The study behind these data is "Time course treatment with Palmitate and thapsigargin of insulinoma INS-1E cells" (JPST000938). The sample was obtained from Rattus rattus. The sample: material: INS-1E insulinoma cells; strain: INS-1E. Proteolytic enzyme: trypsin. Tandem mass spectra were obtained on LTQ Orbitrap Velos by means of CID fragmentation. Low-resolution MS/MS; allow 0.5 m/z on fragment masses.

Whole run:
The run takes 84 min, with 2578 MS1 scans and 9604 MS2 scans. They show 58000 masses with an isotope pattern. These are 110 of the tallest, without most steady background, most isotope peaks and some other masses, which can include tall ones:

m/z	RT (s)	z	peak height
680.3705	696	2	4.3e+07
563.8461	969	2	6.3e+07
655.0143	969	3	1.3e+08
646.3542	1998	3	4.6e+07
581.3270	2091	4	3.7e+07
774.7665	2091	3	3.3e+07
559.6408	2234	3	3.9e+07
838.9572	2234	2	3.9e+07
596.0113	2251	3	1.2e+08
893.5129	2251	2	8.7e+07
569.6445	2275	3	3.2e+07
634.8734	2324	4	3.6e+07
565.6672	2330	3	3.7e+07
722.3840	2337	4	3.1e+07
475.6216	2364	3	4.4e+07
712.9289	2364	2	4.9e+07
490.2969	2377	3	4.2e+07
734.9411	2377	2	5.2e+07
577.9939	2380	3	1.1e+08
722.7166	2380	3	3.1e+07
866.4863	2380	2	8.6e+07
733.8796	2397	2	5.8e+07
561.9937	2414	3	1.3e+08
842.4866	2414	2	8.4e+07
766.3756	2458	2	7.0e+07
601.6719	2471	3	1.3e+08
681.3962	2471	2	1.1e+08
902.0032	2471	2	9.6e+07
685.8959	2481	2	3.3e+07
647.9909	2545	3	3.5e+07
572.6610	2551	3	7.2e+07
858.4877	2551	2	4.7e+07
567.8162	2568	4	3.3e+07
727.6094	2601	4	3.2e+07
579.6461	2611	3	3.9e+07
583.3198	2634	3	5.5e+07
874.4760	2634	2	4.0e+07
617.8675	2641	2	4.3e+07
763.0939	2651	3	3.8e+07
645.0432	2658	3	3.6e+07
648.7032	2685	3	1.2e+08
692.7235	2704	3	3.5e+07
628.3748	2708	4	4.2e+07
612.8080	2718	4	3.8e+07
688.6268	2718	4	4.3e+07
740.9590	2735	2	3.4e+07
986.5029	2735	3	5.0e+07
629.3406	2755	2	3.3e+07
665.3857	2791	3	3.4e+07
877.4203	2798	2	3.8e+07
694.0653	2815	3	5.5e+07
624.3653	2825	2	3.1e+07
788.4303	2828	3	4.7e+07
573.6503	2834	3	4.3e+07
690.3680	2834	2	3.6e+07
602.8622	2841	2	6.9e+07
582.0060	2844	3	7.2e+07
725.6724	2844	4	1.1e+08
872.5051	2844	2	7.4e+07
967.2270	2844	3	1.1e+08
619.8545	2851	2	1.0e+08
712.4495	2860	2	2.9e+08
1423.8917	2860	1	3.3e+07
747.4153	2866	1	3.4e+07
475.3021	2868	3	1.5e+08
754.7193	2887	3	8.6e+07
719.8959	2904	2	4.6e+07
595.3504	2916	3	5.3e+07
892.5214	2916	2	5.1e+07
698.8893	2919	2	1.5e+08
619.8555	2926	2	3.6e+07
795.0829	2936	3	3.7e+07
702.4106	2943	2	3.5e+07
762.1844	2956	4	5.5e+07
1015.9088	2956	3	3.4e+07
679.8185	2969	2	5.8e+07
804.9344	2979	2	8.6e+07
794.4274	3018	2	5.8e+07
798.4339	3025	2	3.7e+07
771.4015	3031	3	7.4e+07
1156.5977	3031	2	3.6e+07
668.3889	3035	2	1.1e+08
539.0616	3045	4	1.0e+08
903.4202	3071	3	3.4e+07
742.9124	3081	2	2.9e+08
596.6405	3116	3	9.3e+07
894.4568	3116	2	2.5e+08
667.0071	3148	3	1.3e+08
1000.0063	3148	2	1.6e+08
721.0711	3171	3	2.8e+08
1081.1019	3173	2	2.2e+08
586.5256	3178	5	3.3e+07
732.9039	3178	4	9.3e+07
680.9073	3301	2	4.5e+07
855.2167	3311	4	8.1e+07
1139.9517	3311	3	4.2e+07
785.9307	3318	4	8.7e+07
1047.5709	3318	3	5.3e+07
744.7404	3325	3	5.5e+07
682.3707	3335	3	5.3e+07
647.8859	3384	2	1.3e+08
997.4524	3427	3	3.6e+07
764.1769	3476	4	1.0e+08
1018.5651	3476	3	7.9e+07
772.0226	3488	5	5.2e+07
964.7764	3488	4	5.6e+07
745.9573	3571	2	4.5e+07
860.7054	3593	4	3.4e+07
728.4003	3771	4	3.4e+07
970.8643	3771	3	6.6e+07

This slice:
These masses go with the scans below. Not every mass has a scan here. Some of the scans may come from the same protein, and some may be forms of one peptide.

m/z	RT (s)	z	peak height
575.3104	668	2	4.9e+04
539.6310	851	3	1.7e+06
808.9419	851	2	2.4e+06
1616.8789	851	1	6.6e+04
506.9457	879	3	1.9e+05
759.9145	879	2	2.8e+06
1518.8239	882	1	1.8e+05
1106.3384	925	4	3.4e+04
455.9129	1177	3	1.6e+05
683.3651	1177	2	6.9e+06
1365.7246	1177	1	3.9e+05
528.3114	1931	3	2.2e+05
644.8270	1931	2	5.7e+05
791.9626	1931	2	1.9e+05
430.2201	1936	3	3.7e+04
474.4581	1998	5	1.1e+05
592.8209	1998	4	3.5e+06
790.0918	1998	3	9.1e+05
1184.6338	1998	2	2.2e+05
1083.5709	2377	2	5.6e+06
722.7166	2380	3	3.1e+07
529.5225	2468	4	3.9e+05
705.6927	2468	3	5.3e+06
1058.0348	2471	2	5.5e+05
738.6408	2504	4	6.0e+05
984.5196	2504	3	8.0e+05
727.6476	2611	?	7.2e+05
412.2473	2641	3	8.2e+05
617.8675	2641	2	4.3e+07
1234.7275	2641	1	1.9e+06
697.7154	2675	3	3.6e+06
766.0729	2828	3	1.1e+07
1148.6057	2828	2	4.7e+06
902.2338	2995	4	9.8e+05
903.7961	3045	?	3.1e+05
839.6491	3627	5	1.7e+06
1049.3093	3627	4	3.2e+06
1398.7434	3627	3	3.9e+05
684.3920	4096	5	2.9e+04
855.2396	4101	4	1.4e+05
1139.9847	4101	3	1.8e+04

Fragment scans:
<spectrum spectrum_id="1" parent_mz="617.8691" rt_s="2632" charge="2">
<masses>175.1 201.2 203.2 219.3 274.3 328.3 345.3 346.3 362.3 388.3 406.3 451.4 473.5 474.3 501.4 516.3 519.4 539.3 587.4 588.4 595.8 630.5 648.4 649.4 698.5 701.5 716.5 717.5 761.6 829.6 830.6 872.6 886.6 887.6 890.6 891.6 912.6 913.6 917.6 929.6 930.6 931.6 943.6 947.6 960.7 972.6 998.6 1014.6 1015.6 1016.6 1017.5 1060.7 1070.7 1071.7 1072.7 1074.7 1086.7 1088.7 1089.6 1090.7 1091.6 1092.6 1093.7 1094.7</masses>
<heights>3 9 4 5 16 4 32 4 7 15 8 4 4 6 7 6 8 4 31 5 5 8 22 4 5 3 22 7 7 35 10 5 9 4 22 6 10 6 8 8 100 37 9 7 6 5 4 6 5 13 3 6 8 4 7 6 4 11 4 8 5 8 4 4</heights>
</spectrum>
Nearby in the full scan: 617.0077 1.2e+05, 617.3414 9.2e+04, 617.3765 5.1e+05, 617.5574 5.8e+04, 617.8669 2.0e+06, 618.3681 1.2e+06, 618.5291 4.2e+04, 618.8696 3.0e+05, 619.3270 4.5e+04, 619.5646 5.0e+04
Ranked matches:
  (itraq8)-TIEIEGLR: high
From: Alpha-internexin (Ina, P23565, Rattus norvegicus)
Peak labels: 175.1: y1, 328.3: y3-NH3, 345.3: y3, 406.3: b1, 474.3: y4, 501.4: b2-H2O, 519.4: b2, 587.4: y5, 588.4: y5 M+1, 630.5: b3-H2O, 648.4: b3, 649.4: b3 M+1, 698.5: y6-H2O, 716.5: y6, 717.5: y6 M+1, 761.6: b4, 829.6: y7, 830.6: y7 M+1, 872.6: b5-H2O, 890.6: b5, 891.6: b5 M+1, 929.6: b6-H2O, 947.6: b6, 1060.7: b7

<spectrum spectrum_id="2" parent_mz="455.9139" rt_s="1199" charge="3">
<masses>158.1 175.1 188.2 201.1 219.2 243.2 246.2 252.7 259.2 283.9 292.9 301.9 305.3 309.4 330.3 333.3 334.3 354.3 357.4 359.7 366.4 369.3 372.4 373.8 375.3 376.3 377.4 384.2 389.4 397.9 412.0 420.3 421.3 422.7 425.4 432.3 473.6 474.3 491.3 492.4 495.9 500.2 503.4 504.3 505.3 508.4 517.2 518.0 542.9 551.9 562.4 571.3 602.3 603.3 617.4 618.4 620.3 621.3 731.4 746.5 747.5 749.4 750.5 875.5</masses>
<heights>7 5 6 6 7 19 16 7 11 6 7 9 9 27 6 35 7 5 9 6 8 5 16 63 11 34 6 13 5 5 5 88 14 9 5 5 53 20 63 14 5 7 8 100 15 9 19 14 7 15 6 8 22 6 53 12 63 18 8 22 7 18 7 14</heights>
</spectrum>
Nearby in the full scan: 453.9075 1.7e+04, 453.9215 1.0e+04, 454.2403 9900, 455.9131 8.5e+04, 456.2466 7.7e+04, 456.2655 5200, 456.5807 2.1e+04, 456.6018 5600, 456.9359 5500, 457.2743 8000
Ranked matches:
  (itraq8)-AQLEEASSAR: high
From: Alpha-internexin (Ina, P23565, Rattus norvegicus)
Peak labels: 175.1: y1, 246.2: y2, 301.9: y6-H2O^2, 309.4: b3^2, 333.3: y3, 373.8: b4^2, 375.3: y7^2, 376.3: b1, 377.4: b1 M+1, 420.3: y4, 421.3: y4 M+1, 473.6: b6^2, 491.3: y5, 492.4: y5 M+1, 495.9: y9^2, 504.3: b2, 505.3: b2 M+1, 508.4: b7-H2O^2, 517.2: b7^2, 551.9: b8-H2O^2, 602.3: y6-H2O, 617.4: b3, 618.4: b3 M+1, 620.3: y6, 621.3: y6 M+1, 731.4: y7-H2O, 746.5: b4, 747.5: b4 M+1, 749.4: y7, 750.5: y7 M+1, 875.5: b5

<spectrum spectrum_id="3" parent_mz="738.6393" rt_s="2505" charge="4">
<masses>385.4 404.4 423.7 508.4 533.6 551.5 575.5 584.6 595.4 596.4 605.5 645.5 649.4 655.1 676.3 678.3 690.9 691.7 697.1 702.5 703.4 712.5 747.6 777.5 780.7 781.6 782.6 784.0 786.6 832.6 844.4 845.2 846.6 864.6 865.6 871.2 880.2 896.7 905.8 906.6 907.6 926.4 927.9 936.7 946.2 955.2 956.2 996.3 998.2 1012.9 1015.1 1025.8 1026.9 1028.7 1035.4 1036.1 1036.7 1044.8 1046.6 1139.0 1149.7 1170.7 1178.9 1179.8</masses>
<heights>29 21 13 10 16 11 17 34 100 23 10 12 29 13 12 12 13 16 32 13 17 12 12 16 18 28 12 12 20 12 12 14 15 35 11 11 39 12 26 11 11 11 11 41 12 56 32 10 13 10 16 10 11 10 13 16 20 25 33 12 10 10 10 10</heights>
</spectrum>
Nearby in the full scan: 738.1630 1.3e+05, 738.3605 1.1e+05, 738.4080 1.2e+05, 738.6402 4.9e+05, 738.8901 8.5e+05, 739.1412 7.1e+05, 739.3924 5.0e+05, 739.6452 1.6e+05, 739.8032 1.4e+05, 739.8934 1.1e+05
Ranked matches:
  (itraq8)-AQTATSPPTADRDAALNGQGEPIPLR: fairly high
From: Bridge-like lipid transfer protein family member 3A (Bltp3a, A0A8I5ZTR4, Rattus norvegicus)
Peak labels: 385.4: y3, 595.4: y5, 596.4: y5 M+1, 605.5: b3, 697.1: y20^3, 777.5: b5, 781.6: y7, 782.6: y7 M+1, 846.6: b6-H2O, 864.6: b6, 865.6: b6 M+1, 880.2: b15^2, 936.7: b16^2, 996.3: y19^2, 1044.8: y20^2, 1139.0: y22^2

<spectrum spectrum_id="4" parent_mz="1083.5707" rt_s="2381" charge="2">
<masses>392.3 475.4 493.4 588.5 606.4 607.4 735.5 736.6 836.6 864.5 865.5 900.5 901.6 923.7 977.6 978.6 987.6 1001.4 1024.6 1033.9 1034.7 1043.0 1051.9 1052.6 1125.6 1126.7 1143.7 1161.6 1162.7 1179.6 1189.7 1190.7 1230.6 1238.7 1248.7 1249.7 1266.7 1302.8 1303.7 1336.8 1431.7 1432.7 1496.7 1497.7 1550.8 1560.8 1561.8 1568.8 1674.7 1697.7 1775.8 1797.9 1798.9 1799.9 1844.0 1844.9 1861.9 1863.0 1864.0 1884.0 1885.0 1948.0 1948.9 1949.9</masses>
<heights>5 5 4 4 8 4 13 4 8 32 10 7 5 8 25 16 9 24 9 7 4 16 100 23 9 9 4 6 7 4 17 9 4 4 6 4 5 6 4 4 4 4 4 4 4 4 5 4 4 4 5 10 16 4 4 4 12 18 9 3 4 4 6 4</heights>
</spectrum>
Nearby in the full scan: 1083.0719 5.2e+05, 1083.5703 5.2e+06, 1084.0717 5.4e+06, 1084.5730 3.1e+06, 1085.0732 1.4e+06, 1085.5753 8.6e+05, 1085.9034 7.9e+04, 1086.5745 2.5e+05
Ranked matches:
  (itraq8)-STIEEITTSSSQK(itraq8)M(ox): high
From: Alpha-internexin (Ina, P23565, Rattus norvegicus)
Peak labels: 392.3: b1, 475.4: b2-H2O, 493.4: b2, 588.5: b3-H2O, 606.4: b3, 607.4: b3 M+1, 735.5: b4, 736.6: b4 M+1, 836.6: a5, 864.5: b5, 865.5: b5 M+1, 900.5: y5, 901.6: y5 M+1, 977.6: b6, 978.6: b6 M+1, 987.6: y6, 1001.4: b13^2, 1161.6: b8-H2O, 1162.7: b8-NH3, 1179.6: b8, 1189.7: y8, 1190.7: y8 M+1, 1238.7: a9, 1248.7: b9-H2O, 1249.7: b9-H2O M+1, 1266.7: b9, 1302.8: y9, 1303.7: y9 M+1, 1336.8: b10-NH3, 1431.7: y10, 1550.8: b12-H2O, 1560.8: y11, 1561.8: y11 M+1, 1568.8: b12

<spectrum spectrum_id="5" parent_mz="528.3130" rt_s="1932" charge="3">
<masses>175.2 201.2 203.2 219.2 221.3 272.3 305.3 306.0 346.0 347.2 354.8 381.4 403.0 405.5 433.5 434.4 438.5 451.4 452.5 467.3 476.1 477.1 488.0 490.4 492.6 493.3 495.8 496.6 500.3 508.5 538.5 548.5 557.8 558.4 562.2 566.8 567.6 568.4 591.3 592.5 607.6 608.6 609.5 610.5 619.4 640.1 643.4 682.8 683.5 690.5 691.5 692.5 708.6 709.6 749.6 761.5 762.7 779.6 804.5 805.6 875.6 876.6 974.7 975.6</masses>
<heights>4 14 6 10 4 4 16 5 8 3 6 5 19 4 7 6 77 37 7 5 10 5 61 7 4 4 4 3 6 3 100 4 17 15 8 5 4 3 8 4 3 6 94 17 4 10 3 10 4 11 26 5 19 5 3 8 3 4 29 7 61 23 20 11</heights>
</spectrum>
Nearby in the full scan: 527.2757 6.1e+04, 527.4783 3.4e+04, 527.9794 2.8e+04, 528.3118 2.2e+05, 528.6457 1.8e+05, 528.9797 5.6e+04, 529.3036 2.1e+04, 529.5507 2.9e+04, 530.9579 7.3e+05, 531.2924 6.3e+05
Ranked matches:
  (itraq8)-QEEIAVTGK(itraq8): high
From: Deubiquitinating protein VCPIP1 (Vcpip1, Q8CF97, Rattus norvegicus)
Peak labels: 305.3: y3^2, 346.0: y4-H2O^2, 354.8: y4^2, 403.0: b4^2, 438.5: b5^2, 451.4: y1, 452.5: y1 M+1, 488.0: b6^2, 490.4: y2-H2O, 508.5: y2, 538.5: b7^2, 557.8: b8-H2O^2, 609.5: y3, 610.5: y3 M+1, 690.5: y4-H2O, 691.5: b3, 692.5: b3 M+1, 708.6: y4, 709.6: y4 M+1, 761.5: y5-H2O, 779.6: y5, 804.5: b4, 805.6: b4 M+1, 875.6: b5, 876.6: b5 M+1, 974.7: b6, 975.6: b6 M+1

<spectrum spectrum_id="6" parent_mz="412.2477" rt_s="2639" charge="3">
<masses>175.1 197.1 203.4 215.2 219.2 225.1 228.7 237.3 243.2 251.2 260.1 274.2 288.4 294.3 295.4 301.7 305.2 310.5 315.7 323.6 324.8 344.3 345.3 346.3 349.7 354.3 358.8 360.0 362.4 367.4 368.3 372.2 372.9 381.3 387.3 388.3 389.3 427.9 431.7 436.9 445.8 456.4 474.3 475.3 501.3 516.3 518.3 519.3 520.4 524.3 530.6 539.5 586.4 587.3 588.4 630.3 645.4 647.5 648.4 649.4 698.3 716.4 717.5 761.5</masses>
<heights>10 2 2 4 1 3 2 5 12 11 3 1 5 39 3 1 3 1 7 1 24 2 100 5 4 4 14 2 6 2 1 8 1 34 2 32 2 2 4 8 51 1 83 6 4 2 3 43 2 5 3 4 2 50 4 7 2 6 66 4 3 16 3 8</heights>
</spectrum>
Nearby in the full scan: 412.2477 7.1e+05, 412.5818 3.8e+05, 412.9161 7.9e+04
The same neutral mass as scan 1, at another charge and at about the same time. The peaks in common include that scan's b2, b3, b4, y1, y3, y5 and y6.
Ranked matches:
  (itraq8)-TIEIEGLR: high
From: Alpha-internexin (Ina, P23565, Rattus norvegicus)
Peak labels: 175.1: y1, 288.4: y2, 294.3: y5^2, 324.8: b3^2, 345.3: y3, 358.8: y6^2, 372.2: b4-H2O^2, 381.3: b4^2, 436.9: b5-H2O^2, 445.8: b5^2, 474.3: y4 or b6^2, 501.3: b2-H2O, 519.3: b2, 520.4: b2 M+1, 587.3: y5, 588.4: y5 M+1, 648.4: b3, 649.4: b3 M+1, 716.4: y6, 717.5: y6 M+1, 761.5: b4

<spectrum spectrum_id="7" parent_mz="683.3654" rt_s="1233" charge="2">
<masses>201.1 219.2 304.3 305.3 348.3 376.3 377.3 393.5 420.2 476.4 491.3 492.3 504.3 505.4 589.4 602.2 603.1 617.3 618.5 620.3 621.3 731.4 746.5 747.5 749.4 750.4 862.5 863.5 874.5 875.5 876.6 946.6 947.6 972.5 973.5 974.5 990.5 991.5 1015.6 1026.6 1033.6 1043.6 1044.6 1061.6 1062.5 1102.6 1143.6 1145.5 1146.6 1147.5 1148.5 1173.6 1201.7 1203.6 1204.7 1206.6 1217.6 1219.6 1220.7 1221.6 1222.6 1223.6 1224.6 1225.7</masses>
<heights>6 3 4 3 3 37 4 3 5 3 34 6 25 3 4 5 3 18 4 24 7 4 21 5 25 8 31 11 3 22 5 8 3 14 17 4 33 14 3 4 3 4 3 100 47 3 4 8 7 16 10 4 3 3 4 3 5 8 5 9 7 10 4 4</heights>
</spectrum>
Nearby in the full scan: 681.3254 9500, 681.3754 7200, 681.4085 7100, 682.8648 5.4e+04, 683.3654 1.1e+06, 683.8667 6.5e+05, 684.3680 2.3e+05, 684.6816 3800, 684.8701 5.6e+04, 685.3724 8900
The same neutral mass as scan 2, at another charge. Shared peaks include scan 2's b2, b3, b4, b5, y4, y5, y6 and y7.
Ranked matches:
  (itraq8)-AQLEEASSAR: high
From: Alpha-internexin (Ina, P23565, Rattus norvegicus)
Peak labels: 348.3: a1, 376.3: b1, 377.3: b1 M+1, 420.2: y4, 476.4: a2, 491.3: y5, 492.3: y5 M+1, 504.3: b2, 505.4: b2 M+1, 589.4: a3, 617.3: b3, 618.5: b3 M+1, 620.3: y6, 621.3: y6 M+1, 731.4: y7-H2O, 746.5: b4, 747.5: b4 M+1, 749.4: y7, 750.4: y7 M+1, 862.5: y8, 863.5: y8 M+1, 875.5: b5, 876.6: b5 M+1, 946.6: b6, 947.6: b6 M+1, 972.5: y9-H2O, 973.5: y9-NH3, 974.5: y9-NH3 M+1, 990.5: y9, 991.5: y9 M+1, 1015.6: b7-H2O, 1033.6: b7, 1102.6: b8-H2O, 1173.6: b9-H2O

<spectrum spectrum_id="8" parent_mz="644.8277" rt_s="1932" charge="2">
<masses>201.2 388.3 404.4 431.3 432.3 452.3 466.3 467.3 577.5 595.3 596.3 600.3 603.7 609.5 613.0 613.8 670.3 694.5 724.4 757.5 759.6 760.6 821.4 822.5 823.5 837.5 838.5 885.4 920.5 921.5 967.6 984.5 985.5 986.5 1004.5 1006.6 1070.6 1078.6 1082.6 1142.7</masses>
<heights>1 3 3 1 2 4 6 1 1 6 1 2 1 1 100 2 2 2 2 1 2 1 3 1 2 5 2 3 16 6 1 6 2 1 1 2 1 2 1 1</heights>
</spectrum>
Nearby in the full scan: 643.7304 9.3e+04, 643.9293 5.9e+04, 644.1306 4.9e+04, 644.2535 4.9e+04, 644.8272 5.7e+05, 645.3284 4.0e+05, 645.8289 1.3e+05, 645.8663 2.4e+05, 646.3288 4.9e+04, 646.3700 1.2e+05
Ranked matches:
  (itraq8)-M(ox)LEEGSFR: fairly high
From: Derlin (Derl3, A0A8I6A2D0, Rattus norvegicus)
Peak labels: 452.3: b1, 466.3: y4, 467.3: y4 M+1, 595.3: y5, 596.3: y5 M+1, 724.4: y6, 823.5: b4, 837.5: y7, 838.5: y7 M+1, 967.6: b6

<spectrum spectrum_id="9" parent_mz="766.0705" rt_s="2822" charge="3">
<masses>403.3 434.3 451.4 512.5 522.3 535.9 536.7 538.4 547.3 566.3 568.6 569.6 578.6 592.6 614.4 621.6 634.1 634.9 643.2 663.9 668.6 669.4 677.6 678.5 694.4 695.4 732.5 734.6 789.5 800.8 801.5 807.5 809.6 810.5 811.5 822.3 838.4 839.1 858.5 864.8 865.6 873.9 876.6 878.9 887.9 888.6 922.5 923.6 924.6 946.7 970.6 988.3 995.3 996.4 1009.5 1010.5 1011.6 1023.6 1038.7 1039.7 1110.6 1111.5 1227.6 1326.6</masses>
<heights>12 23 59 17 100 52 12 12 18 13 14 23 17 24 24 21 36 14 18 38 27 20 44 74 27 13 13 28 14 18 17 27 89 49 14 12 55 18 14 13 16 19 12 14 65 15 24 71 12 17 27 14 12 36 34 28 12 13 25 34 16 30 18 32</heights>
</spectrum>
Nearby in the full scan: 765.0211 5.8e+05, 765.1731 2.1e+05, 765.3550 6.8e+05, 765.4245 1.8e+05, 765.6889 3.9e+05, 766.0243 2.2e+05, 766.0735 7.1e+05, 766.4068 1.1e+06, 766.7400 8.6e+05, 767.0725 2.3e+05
Ranked matches:
  (itraq8)-ELGQGSFGM(ox)VYEGVAK(itraq8): high
From: Insulin-like growth factor 1 receptor (Igf1r, P24062, Rattus norvegicus)
Peak labels: 434.3: b1 or y1-NH3, 451.4: y1, 522.3: y2, 547.3: b2, 614.4: b9^2, 663.9: b10^2, 678.5: y4, 732.5: b4, 789.5: b5, 807.5: y5, 838.4: b13^2, 858.5: b6-H2O, 876.6: b6, 878.9: b14-H2O^2, 887.9: b14^2, 923.6: b15^2, 970.6: y6, 1023.6: b7, 1227.6: b9, 1326.6: b10

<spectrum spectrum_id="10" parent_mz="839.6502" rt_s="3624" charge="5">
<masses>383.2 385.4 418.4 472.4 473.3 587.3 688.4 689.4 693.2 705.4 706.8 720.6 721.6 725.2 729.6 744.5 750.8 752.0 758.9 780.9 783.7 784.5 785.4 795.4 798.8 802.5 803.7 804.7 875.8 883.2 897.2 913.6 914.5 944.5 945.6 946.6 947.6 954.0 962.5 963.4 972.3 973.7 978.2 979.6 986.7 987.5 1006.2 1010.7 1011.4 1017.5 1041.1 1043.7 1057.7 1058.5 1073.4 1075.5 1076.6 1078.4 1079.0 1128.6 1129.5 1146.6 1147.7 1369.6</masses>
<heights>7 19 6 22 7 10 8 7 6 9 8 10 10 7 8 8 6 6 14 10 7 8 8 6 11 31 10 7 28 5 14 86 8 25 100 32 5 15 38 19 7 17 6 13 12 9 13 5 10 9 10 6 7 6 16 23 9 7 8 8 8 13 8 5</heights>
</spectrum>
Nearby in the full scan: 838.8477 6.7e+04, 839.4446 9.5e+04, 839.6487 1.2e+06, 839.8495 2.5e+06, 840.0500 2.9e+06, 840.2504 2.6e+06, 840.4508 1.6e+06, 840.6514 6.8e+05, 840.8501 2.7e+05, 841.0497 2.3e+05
Ranked matches:
  (itraq8)-LLVVTDPRADHQPLTEASYVNLPTIALC(cam)NTDSPLR: high
From: Small ribosomal subunit protein uS2 (Rpsa, P38983, Rattus norvegicus)
Peak labels: 385.4: y3, 418.4: b1, 472.4: y4, 473.3: y4 M+1, 587.3: y5, 688.4: y6, 693.2: b10^2, 729.6: b4, 784.5: y7-H2O, 802.5: y7, 875.8: b21^3, 913.6: b22^3, 944.5: y8-H2O, 945.6: b6 or b23^3, 962.5: y8, 963.4: y8 M+1, 979.6: b24^3, 1017.5: y18^2, 1075.5: y9, 1076.6: y9 M+1, 1128.6: y10-H2O, 1129.5: y10-NH3, 1146.6: y10, 1147.7: y10 M+1

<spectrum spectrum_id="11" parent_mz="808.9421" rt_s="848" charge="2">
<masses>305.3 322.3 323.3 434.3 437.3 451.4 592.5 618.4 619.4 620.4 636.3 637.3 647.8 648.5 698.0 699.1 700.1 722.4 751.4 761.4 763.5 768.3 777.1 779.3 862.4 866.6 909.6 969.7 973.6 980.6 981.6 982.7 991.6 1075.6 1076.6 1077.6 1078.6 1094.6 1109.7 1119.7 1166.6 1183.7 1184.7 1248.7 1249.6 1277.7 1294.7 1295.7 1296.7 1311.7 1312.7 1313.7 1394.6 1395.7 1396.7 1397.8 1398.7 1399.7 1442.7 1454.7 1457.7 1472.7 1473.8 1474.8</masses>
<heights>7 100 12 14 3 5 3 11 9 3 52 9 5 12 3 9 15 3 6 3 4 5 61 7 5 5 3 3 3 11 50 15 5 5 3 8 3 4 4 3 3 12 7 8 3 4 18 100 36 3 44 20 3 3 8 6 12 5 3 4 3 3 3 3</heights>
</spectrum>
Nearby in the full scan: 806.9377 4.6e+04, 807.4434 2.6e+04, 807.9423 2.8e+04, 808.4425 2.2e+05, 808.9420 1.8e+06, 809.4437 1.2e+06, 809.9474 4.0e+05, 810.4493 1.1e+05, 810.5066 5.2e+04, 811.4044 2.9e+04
Ranked matches:
  (itraq8)-EK(itraq8)DQADFR: high
From: Far upstream element binding protein 3 (Fubp3, G3V829, Rattus norvegicus)
Peak labels: 322.3: y2, 434.3: b1, 437.3: y3, 592.5: y7^2, 618.4: y5-H2O, 636.3: y5, 637.3: y5 M+1, 648.5: b6^2, 751.4: y6, 866.6: b2, 981.6: b3, 982.7: b3 M+1, 1109.7: b4, 1166.6: y7-NH3, 1183.7: y7, 1184.7: y7 M+1, 1277.7: b6-H2O, 1295.7: b6, 1296.7: b6 M+1, 1442.7: b7

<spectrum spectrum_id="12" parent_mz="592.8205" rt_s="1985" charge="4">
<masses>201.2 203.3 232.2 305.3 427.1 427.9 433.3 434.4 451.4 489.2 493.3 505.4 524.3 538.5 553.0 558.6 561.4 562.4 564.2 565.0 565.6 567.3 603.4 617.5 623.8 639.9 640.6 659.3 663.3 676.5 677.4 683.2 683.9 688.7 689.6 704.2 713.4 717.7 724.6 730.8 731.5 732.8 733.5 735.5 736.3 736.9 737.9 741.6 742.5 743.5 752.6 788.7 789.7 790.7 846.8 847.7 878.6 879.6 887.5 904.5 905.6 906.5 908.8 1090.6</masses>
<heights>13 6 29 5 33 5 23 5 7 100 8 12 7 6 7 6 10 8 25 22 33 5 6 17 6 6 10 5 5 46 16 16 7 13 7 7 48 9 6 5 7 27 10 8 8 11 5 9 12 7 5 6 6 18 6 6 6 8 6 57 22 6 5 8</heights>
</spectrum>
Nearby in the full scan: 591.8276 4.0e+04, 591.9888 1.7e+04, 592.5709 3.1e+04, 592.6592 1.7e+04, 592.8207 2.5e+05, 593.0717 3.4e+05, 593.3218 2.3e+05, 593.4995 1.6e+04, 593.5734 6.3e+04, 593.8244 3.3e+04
Ranked matches:
  (itraq8)-QQDLDGELRSEK(itraq8)EGR: high
From: Cell division cycle 5-like protein (Cdc5l, O08837, Rattus norvegicus)
Peak labels: 232.2: y2, 427.1: y8^3, 433.3: b1, 434.4: b1 M+1, 489.2: y10^3, 505.4: y6^2, 561.4: b2, 639.9: y8^2, 659.3: b3-NH3, 676.5: b3, 677.4: b3 M+1, 713.4: b13^3, 732.8: y10^2, 790.7: y11^2, 887.5: b5-NH3, 904.5: b5 or y13^2, 1090.6: b7

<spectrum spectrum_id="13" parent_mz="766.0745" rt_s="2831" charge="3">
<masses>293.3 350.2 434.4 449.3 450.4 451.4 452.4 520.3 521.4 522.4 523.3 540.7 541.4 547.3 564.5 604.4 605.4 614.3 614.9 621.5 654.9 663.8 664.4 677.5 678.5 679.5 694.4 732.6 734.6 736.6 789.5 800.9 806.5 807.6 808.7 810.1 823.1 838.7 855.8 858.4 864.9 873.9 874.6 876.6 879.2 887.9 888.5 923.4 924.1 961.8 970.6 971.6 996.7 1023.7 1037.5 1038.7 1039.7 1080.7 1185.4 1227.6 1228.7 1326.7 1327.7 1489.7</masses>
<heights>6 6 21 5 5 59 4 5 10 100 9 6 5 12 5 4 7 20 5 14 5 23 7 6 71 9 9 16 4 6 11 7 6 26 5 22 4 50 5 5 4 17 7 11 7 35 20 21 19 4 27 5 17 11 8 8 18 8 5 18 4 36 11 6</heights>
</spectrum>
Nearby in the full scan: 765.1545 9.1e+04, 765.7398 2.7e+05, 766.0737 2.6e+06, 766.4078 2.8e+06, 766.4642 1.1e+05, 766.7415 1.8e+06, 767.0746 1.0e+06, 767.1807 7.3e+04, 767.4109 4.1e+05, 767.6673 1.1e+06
The same precursor as scan 9 and at about the same time. Shared peaks include scan 9's b10^2, b13^2, b14^2, y1, y2, y4, y5 and y6.
Ranked matches:
  (itraq8)-ELGQGSFGM(ox)VYEGVAK(itraq8): high
From: Insulin-like growth factor 1 receptor (Igf1r, P24062, Rattus norvegicus)
Peak labels: 434.4: b1, 451.4: y1, 452.4: y1 M+1, 522.4: y2, 523.3: y2 M+1, 547.3: b2, 604.4: b3, 605.4: b9-H2O^2, 614.3: b9^2, 621.5: y3, 654.9: b10-H2O^2, 663.8: b10^2, 678.5: y4, 679.5: y4 M+1, 732.6: b4, 789.5: b5, 807.6: y5, 808.7: y5 M+1, 810.1: b12^2, 838.7: b13^2, 876.6: b6, 887.9: b14^2, 970.6: y6, 971.6: y6 M+1, 1023.7: b7, 1080.7: b8, 1227.6: b9, 1228.7: b9 M+1, 1326.7: b10, 1327.7: b10 M+1, 1489.7: b11

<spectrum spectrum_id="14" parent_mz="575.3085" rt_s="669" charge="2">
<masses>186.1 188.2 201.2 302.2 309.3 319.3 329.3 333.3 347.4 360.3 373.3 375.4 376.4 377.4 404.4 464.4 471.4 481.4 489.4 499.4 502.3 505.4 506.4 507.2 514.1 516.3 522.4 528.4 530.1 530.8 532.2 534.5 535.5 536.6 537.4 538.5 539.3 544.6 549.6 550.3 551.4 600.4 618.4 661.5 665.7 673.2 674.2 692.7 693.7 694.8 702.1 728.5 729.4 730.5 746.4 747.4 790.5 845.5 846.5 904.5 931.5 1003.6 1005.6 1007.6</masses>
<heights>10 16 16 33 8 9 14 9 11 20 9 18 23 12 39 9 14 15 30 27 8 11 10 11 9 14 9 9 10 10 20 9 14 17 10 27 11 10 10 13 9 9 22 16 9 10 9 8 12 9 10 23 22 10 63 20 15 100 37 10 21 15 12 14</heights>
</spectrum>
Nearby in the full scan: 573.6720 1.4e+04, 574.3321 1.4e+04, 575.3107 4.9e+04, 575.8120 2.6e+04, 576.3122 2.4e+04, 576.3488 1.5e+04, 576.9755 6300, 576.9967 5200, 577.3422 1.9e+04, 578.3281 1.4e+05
Ranked matches:
  (itraq8)-VQEENAR: fairly high
From: MIA SH3 domain ER export factor 3 (Mia3, A0ABK0LMS4, Rattus norvegicus)
Peak labels: 360.3: y3, 376.4: a1, 404.4: b1, 489.4: y4, 600.4: y5-H2O, 618.4: y5, 661.5: b3, 746.4: y6, 747.4: y6 M+1, 790.5: b4, 904.5: b5

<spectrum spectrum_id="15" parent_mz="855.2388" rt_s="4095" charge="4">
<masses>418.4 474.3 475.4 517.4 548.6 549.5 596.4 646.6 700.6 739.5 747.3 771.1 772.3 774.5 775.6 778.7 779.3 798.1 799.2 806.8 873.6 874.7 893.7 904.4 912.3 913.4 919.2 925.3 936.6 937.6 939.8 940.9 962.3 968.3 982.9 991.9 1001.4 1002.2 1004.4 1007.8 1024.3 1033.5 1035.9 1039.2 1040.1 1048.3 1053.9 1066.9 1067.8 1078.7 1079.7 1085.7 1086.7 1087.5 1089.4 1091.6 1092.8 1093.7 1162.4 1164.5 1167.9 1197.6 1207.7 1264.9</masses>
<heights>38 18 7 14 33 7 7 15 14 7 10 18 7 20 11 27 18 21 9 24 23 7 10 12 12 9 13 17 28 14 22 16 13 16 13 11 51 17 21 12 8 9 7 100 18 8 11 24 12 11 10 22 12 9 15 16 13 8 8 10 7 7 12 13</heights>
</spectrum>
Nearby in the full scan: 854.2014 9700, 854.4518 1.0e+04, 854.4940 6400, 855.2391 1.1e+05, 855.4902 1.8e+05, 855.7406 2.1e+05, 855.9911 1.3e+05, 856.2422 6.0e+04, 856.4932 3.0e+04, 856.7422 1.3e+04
Ranked matches:
  (itraq8)-LVEQVPDRAVEAVLTGLVEAAPRPEVLSR: high
From: Telomere length regulation protein TEL2 homolog (Telo2, D3ZQ30, Rattus norvegicus)
Peak labels: 418.4: b1, 474.3: y4, 475.4: y4 M+1, 517.4: b2, 548.6: y10^2, 646.6: b3, 700.6: y6, 771.1: b11^2, 774.5: b4, 775.6: b4 M+1, 798.1: y15^2, 806.8: b12^2, 873.6: b5, 874.7: b5 M+1, 936.6: y8-NH3, 937.6: y8-NH3 M+1, 939.8: y18^2, 991.9: b16^2, 1001.4: y28^3, 1004.4: y19^2, 1039.2: b17-H2O^2, 1048.3: b17^2, 1053.9: y20^2, 1078.7: y10-NH3, 1085.7: b7, 1086.7: b7 M+1, 1162.4: b19^2, 1207.7: y11-NH3

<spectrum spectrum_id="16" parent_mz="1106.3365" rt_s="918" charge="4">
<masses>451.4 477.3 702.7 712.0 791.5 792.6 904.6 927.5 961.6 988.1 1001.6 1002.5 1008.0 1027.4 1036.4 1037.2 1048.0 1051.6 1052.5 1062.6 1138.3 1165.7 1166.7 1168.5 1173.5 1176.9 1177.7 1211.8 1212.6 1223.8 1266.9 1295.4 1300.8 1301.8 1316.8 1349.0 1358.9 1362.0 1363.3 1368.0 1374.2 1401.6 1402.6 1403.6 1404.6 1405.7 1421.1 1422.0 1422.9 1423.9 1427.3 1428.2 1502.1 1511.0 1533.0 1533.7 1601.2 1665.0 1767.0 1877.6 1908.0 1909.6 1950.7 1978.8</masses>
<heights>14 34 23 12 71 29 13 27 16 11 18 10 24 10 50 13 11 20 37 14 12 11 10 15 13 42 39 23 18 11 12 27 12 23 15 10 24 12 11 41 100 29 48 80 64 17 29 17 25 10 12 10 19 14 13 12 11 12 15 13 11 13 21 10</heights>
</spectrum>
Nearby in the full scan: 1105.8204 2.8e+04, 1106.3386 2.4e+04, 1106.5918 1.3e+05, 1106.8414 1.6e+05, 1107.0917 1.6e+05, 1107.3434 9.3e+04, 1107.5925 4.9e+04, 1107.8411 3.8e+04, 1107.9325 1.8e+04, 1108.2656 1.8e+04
Ranked matches: unknown

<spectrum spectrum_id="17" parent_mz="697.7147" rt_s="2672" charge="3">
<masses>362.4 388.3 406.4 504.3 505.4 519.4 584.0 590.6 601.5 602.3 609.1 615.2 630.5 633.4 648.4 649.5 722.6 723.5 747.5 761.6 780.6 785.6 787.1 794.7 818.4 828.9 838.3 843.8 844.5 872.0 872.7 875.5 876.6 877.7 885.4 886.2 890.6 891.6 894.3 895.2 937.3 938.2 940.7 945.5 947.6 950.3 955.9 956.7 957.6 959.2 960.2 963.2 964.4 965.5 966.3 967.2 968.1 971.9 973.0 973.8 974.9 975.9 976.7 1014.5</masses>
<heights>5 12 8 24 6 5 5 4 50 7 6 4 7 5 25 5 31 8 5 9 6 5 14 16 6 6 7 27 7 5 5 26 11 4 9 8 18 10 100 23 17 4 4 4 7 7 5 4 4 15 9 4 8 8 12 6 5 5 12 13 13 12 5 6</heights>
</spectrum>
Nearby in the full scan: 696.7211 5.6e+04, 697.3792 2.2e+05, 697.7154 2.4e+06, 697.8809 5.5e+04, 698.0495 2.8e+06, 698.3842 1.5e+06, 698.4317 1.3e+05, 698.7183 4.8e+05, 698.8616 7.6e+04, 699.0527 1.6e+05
Against scan 1, the neutral mass is about 856.40 Da heavier. Shared peaks include that scan's b1, b2, b3, b4, b5 and b6.
Ranked matches:
  (itraq8)-TIEIEGLRGANESLER: high
From: Alpha-internexin (Ina, P23565, Rattus norvegicus)
Peak labels: 406.4: b1, 504.3: y4, 505.4: y4 M+1, 519.4: b2, 601.5: y11^2, 609.1: b8^2, 630.5: b3-H2O, 633.4: y5, 648.4: b3, 649.5: b3 M+1, 722.6: y13^2, 747.5: y6, 761.6: b4, 787.1: y14^2, 794.7: b12^2, 818.4: y7, 843.8: y15^2, 875.5: y8, 876.6: y8 M+1, 890.6: b5, 891.6: b5 M+1, 894.3: b14^2, 947.6: b6, 959.2: b15^2

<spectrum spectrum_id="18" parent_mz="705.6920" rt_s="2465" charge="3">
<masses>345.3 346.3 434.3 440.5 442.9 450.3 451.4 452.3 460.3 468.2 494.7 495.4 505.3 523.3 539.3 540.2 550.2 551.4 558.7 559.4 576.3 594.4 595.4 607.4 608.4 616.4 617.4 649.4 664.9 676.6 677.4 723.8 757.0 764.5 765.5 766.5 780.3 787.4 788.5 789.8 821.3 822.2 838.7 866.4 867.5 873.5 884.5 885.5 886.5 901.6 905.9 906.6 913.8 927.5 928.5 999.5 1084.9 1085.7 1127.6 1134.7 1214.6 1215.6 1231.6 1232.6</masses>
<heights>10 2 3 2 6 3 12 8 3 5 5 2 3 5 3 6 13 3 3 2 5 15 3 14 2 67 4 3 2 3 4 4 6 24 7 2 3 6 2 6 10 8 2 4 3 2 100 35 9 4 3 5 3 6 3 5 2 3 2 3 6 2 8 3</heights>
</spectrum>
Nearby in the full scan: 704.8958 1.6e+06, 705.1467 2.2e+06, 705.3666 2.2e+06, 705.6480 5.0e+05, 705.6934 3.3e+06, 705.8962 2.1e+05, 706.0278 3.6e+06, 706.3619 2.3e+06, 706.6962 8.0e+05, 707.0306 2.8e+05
Ranked matches:
  (itraq8)-FAAVAHSQDPPTEDGLR: high
From: Major facilitator superfamily domain containing 10 (Mfsd10, D3ZD83, Rattus norvegicus)
Peak labels: 345.3: y3, 442.9: y8^2, 451.4: b6^2 or y12^3, 460.3: y4, 495.4: a2, 523.3: b2, 550.2: b8-H2O^2 or b8-NH3^2, 576.3: b3-H2O, 594.4: b3, 595.4: b3 M+1, 607.4: b9-H2O^2, 616.4: b9^2, 764.5: b5, 765.5: b5 M+1, 787.4: y7, 788.5: y7 M+1, 884.5: y8, 885.5: y8 M+1, 901.6: b6, 999.5: y9, 1127.6: y10, 1214.6: y11, 1215.6: y11 M+1, 1231.6: b9, 1232.6: b9 M+1

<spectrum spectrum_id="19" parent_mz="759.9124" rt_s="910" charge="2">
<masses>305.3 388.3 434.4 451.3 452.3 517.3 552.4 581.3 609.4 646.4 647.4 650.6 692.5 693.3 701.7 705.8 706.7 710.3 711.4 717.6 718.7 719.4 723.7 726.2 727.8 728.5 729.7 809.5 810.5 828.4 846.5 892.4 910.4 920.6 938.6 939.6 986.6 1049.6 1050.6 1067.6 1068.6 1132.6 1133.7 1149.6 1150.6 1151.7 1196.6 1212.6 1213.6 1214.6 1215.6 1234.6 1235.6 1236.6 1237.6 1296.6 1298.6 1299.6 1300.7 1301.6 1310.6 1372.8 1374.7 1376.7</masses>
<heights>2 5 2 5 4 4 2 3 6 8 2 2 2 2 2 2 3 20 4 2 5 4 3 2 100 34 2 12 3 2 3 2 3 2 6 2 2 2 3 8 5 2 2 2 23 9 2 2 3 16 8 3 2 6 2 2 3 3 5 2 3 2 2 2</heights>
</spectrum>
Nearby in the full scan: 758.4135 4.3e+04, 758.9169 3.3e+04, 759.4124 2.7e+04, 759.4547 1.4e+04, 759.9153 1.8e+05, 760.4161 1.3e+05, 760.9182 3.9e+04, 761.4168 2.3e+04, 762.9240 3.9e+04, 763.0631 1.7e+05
Ranked matches:
  (itraq8)-M(ox)EEVTGTK(itraq8): high
From: Insulin-like growth factor 1 receptor (Igf1r, P24062, Rattus norvegicus)
Peak labels: 451.3: y1, 452.3: b1, 552.4: y2, 581.3: b2, 609.4: y3, 710.3: b3, 711.4: b3 M+1, 809.5: y5, 810.5: y5 M+1, 892.4: b5-H2O, 910.4: b5, 920.6: y6-H2O, 938.6: y6, 939.6: y6 M+1, 1049.6: y7-H2O, 1067.6: y7

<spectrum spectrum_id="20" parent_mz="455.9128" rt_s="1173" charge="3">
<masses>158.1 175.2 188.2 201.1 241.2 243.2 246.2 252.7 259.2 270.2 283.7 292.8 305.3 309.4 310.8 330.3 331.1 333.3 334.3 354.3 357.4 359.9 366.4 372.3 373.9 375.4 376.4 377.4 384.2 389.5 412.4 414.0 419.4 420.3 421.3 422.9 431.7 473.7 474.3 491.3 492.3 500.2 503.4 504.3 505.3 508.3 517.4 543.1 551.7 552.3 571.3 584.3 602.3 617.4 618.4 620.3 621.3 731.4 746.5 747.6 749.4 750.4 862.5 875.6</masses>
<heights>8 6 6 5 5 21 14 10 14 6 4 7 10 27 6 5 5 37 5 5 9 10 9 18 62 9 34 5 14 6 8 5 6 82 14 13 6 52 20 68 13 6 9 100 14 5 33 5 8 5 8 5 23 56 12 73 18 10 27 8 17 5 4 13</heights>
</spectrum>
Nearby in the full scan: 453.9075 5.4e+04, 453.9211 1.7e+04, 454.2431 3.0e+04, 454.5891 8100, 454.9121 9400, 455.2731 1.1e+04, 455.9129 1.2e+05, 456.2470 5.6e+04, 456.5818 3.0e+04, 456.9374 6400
The same neutral mass as scan 7, in a different charge state. Shared peaks include scan 7's b3, b4, b5, y4, y5, y6, y7 and y8.
Ranked matches:
  (itraq8)-AQLEEASSAR: high
From: Alpha-internexin (Ina, P23565, Rattus norvegicus)
Peak labels: 158.1: y1-NH3, 175.2: y1, 246.2: y2, 309.4: b3^2, 310.8: y6^2, 333.3: y3, 366.4: y7-H2O^2, 373.9: b4^2, 375.4: y7^2, 376.4: b1, 377.4: b1 M+1, 420.3: y4, 421.3: y4 M+1, 422.9: y8-H2O^2, 431.7: y8^2, 473.7: b6^2, 491.3: y5, 492.3: y5 M+1, 504.3: b2, 505.3: b2 M+1, 517.4: b7^2, 602.3: y6-H2O, 617.4: b3, 618.4: b3 M+1, 620.3: y6, 621.3: y6 M+1, 731.4: y7-H2O, 746.5: b4, 747.6: b4 M+1, 749.4: y7, 750.4: y7 M+1, 862.5: y8, 875.6: b5

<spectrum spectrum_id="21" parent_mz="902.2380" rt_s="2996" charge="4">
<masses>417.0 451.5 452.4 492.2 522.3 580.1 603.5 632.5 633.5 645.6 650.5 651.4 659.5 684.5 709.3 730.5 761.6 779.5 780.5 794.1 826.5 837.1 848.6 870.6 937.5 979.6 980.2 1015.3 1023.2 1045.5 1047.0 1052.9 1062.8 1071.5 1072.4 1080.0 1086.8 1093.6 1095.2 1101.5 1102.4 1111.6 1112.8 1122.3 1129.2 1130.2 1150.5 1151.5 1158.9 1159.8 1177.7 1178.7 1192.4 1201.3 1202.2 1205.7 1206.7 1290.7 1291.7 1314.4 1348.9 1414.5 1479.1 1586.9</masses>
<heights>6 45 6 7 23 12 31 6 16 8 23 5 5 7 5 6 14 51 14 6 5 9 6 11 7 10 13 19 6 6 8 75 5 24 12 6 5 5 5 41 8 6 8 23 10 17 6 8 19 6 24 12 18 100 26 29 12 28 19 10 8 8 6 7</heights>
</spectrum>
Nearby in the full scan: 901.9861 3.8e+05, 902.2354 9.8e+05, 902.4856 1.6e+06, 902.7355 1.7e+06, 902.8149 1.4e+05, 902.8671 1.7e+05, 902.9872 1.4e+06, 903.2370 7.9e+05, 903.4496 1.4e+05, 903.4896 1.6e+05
Ranked matches:
  (itraq8)-IQIASESSGIPERPC(cam)VLTGTPESIEQAK(itraq8): high
From: Far upstream element binding protein 3 (Fubp3, G3V829, Rattus norvegicus)
Peak labels: 451.5: y1, 452.4: y1 M+1, 522.3: y2, 603.5: y8^2, 632.5: y3-H2O, 633.5: y3-NH3, 650.5: y3, 651.4: y3 M+1, 659.5: b3, 730.5: b4, 761.6: y4-H2O, 779.5: y4, 780.5: y4 M+1, 837.1: b13^2, 979.6: y6, 1015.3: b16^2, 1045.5: y16^2, 1062.8: b17-H2O^2, 1071.5: b17^2, 1122.3: b18^2, 1158.9: y18^2, 1177.7: b9, 1178.7: b9 M+1, 1192.4: b20-H2O^2, 1201.3: b20^2, 1205.7: y8, 1206.7: y8 M+1, 1290.7: b10, 1291.7: b10 M+1, 1314.4: b22^2, 1348.9: b23-H2O^2, 1414.5: b24^2, 1479.1: b25^2

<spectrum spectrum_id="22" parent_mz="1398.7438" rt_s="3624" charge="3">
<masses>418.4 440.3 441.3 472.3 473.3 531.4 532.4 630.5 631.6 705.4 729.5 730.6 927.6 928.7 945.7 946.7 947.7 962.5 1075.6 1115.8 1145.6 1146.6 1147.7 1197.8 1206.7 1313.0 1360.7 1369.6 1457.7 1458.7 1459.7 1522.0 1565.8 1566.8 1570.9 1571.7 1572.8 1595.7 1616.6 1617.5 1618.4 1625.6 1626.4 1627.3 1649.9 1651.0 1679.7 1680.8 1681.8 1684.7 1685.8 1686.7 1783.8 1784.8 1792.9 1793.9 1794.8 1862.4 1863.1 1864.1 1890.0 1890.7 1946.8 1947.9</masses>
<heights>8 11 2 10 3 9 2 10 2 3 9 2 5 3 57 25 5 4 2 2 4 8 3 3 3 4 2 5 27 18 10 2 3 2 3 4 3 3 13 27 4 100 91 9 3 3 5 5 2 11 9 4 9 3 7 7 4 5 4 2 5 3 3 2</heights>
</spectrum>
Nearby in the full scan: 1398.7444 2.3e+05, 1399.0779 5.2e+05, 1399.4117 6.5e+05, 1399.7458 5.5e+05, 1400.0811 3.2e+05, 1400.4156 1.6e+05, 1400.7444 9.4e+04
The same neutral mass as scan 10, at another charge and at about the same time. Shared peaks include scan 10's b1, b4, y4, y8, y9 and y10.
Ranked matches:
  (itraq8)-LLVVTDPRADHQPLTEASYVNLPTIALC(cam)NTDSPLR: high
From: Small ribosomal subunit protein uS2 (Rpsa, P38983, Rattus norvegicus)
Peak labels: 418.4: b1, 472.3: y4, 473.3: y4 M+1, 531.4: b2, 532.4: b2 M+1, 630.5: b3, 631.6: b3 M+1, 729.5: b4, 730.6: b4 M+1, 927.6: b6-H2O, 928.7: b6-H2O M+1, 945.7: b6, 946.7: b6 M+1, 962.5: y8, 1075.6: y9, 1146.6: y10, 1147.7: y10 M+1, 1313.0: b21^2, 1360.7: y12, 1457.7: y13, 1458.7: y13 M+1, 1522.0: b11, 1570.9: y14, 1616.6: y29-H2O^2 or b27^2, 1625.6: y29^2, 1649.9: b12, 1651.0: b12 M+1, 1684.7: y15, 1685.8: y15 M+1, 1783.8: y16, 1784.8: y16 M+1

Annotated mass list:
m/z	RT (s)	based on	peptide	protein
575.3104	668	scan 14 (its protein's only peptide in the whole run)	(itraq8)-VQEENAR	Mia3 (rests on one peptide)
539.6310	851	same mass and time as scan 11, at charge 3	(itraq8)-EK(itraq8)DQADFR	Fubp3
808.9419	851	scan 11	(itraq8)-EK(itraq8)DQADFR	Fubp3
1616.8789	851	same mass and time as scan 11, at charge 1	(itraq8)-EK(itraq8)DQADFR	Fubp3
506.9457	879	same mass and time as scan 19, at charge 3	(itraq8)-M(ox)EEVTGTK(itraq8)	Igf1r
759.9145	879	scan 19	(itraq8)-M(ox)EEVTGTK(itraq8)	Igf1r
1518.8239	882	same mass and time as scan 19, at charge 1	(itraq8)-M(ox)EEVTGTK(itraq8)	Igf1r
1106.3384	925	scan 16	unknown	-
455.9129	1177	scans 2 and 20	(itraq8)-AQLEEASSAR	Ina
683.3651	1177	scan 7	(itraq8)-AQLEEASSAR	Ina
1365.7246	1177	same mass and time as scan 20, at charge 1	(itraq8)-AQLEEASSAR	Ina
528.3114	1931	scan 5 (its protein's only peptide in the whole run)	(itraq8)-QEEIAVTGK(itraq8)	Vcpip1 (rests on one peptide)
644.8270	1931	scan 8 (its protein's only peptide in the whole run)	(itraq8)-M(ox)LEEGSFR	Derl3 (rests on one peptide)
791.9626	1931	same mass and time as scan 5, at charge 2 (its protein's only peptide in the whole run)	(itraq8)-QEEIAVTGK(itraq8)	Vcpip1 (rests on one peptide)
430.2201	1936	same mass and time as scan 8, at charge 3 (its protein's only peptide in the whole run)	(itraq8)-M(ox)LEEGSFR	Derl3 (rests on one peptide)
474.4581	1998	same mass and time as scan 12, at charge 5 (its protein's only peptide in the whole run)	(itraq8)-QQDLDGELRSEK(itraq8)EGR	Cdc5l (rests on one peptide)
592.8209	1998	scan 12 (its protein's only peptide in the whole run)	(itraq8)-QQDLDGELRSEK(itraq8)EGR	Cdc5l (rests on one peptide)
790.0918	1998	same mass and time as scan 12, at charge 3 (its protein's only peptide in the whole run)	(itraq8)-QQDLDGELRSEK(itraq8)EGR	Cdc5l (rests on one peptide)
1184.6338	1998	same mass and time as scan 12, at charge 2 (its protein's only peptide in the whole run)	(itraq8)-QQDLDGELRSEK(itraq8)EGR	Cdc5l (rests on one peptide)
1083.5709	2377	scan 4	(itraq8)-STIEEITTSSSQK(itraq8)M(ox)	Ina
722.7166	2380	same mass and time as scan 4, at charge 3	(itraq8)-STIEEITTSSSQK(itraq8)M(ox)	Ina
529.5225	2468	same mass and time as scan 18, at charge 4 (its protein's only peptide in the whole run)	(itraq8)-FAAVAHSQDPPTEDGLR	Mfsd10 (rests on one peptide)
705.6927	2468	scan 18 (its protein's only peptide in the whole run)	(itraq8)-FAAVAHSQDPPTEDGLR	Mfsd10 (rests on one peptide)
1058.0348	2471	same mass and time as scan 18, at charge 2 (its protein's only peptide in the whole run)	(itraq8)-FAAVAHSQDPPTEDGLR	Mfsd10 (rests on one peptide)
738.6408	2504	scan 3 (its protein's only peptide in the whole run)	(itraq8)-AQTATSPPTADRDAALNGQGEPIPLR	Bltp3a (rests on one peptide)
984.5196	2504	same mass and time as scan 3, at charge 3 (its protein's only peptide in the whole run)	(itraq8)-AQTATSPPTADRDAALNGQGEPIPLR	Bltp3a (rests on one peptide)
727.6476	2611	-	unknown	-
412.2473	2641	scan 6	(itraq8)-TIEIEGLR	Ina
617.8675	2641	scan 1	(itraq8)-TIEIEGLR	Ina
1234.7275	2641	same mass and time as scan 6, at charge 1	(itraq8)-TIEIEGLR	Ina
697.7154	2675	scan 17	(itraq8)-TIEIEGLRGANESLER	Ina
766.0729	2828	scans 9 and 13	(itraq8)-ELGQGSFGM(ox)VYEGVAK(itraq8)	Igf1r
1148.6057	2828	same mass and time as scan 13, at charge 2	(itraq8)-ELGQGSFGM(ox)VYEGVAK(itraq8)	Igf1r
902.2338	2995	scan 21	(itraq8)-IQIASESSGIPERPC(cam)VLTGTPESIEQAK(itraq8)	Fubp3
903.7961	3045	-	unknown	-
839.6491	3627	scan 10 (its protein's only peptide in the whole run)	(itraq8)-LLVVTDPRADHQPLTEASYVNLPTIALC(cam)NTDSPLR	Rpsa (rests on one peptide)
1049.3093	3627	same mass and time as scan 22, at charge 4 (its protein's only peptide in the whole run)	(itraq8)-LLVVTDPRADHQPLTEASYVNLPTIALC(cam)NTDSPLR	Rpsa (rests on one peptide)
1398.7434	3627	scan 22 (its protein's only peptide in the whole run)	(itraq8)-LLVVTDPRADHQPLTEASYVNLPTIALC(cam)NTDSPLR	Rpsa (rests on one peptide)
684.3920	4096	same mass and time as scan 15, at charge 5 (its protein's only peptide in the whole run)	(itraq8)-LVEQVPDRAVEAVLTGLVEAAPRPEVLSR	Telo2 (rests on one peptide)
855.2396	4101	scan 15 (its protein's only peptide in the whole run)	(itraq8)-LVEQVPDRAVEAVLTGLVEAAPRPEVLSR	Telo2 (rests on one peptide)
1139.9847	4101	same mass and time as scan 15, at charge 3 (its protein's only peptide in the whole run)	(itraq8)-LVEQVPDRAVEAVLTGLVEAAPRPEVLSR	Telo2 (rests on one peptide)

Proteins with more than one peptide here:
- Scans 1, 2, 4, 6, 7, 17 and 20: 4 peptides of Alpha-internexin (Ina, P23565, Rattus norvegicus). These scans cover residues 152-161, 323-338 and 492-505 of its 505 residues.
- Scans 9, 13 and 19: 2 peptides of Insulin-like growth factor 1 receptor (Igf1r, P24062, Rattus norvegicus). These scans cover residues 463-470 and 1005-1020 of its 1370 residues.
- Scans 11 and 21: 2 peptides of Far upstream element binding protein 3 (Fubp3, G3V829, Rattus norvegicus). These scans cover residues 111-138 and 234-241 of its 575 residues.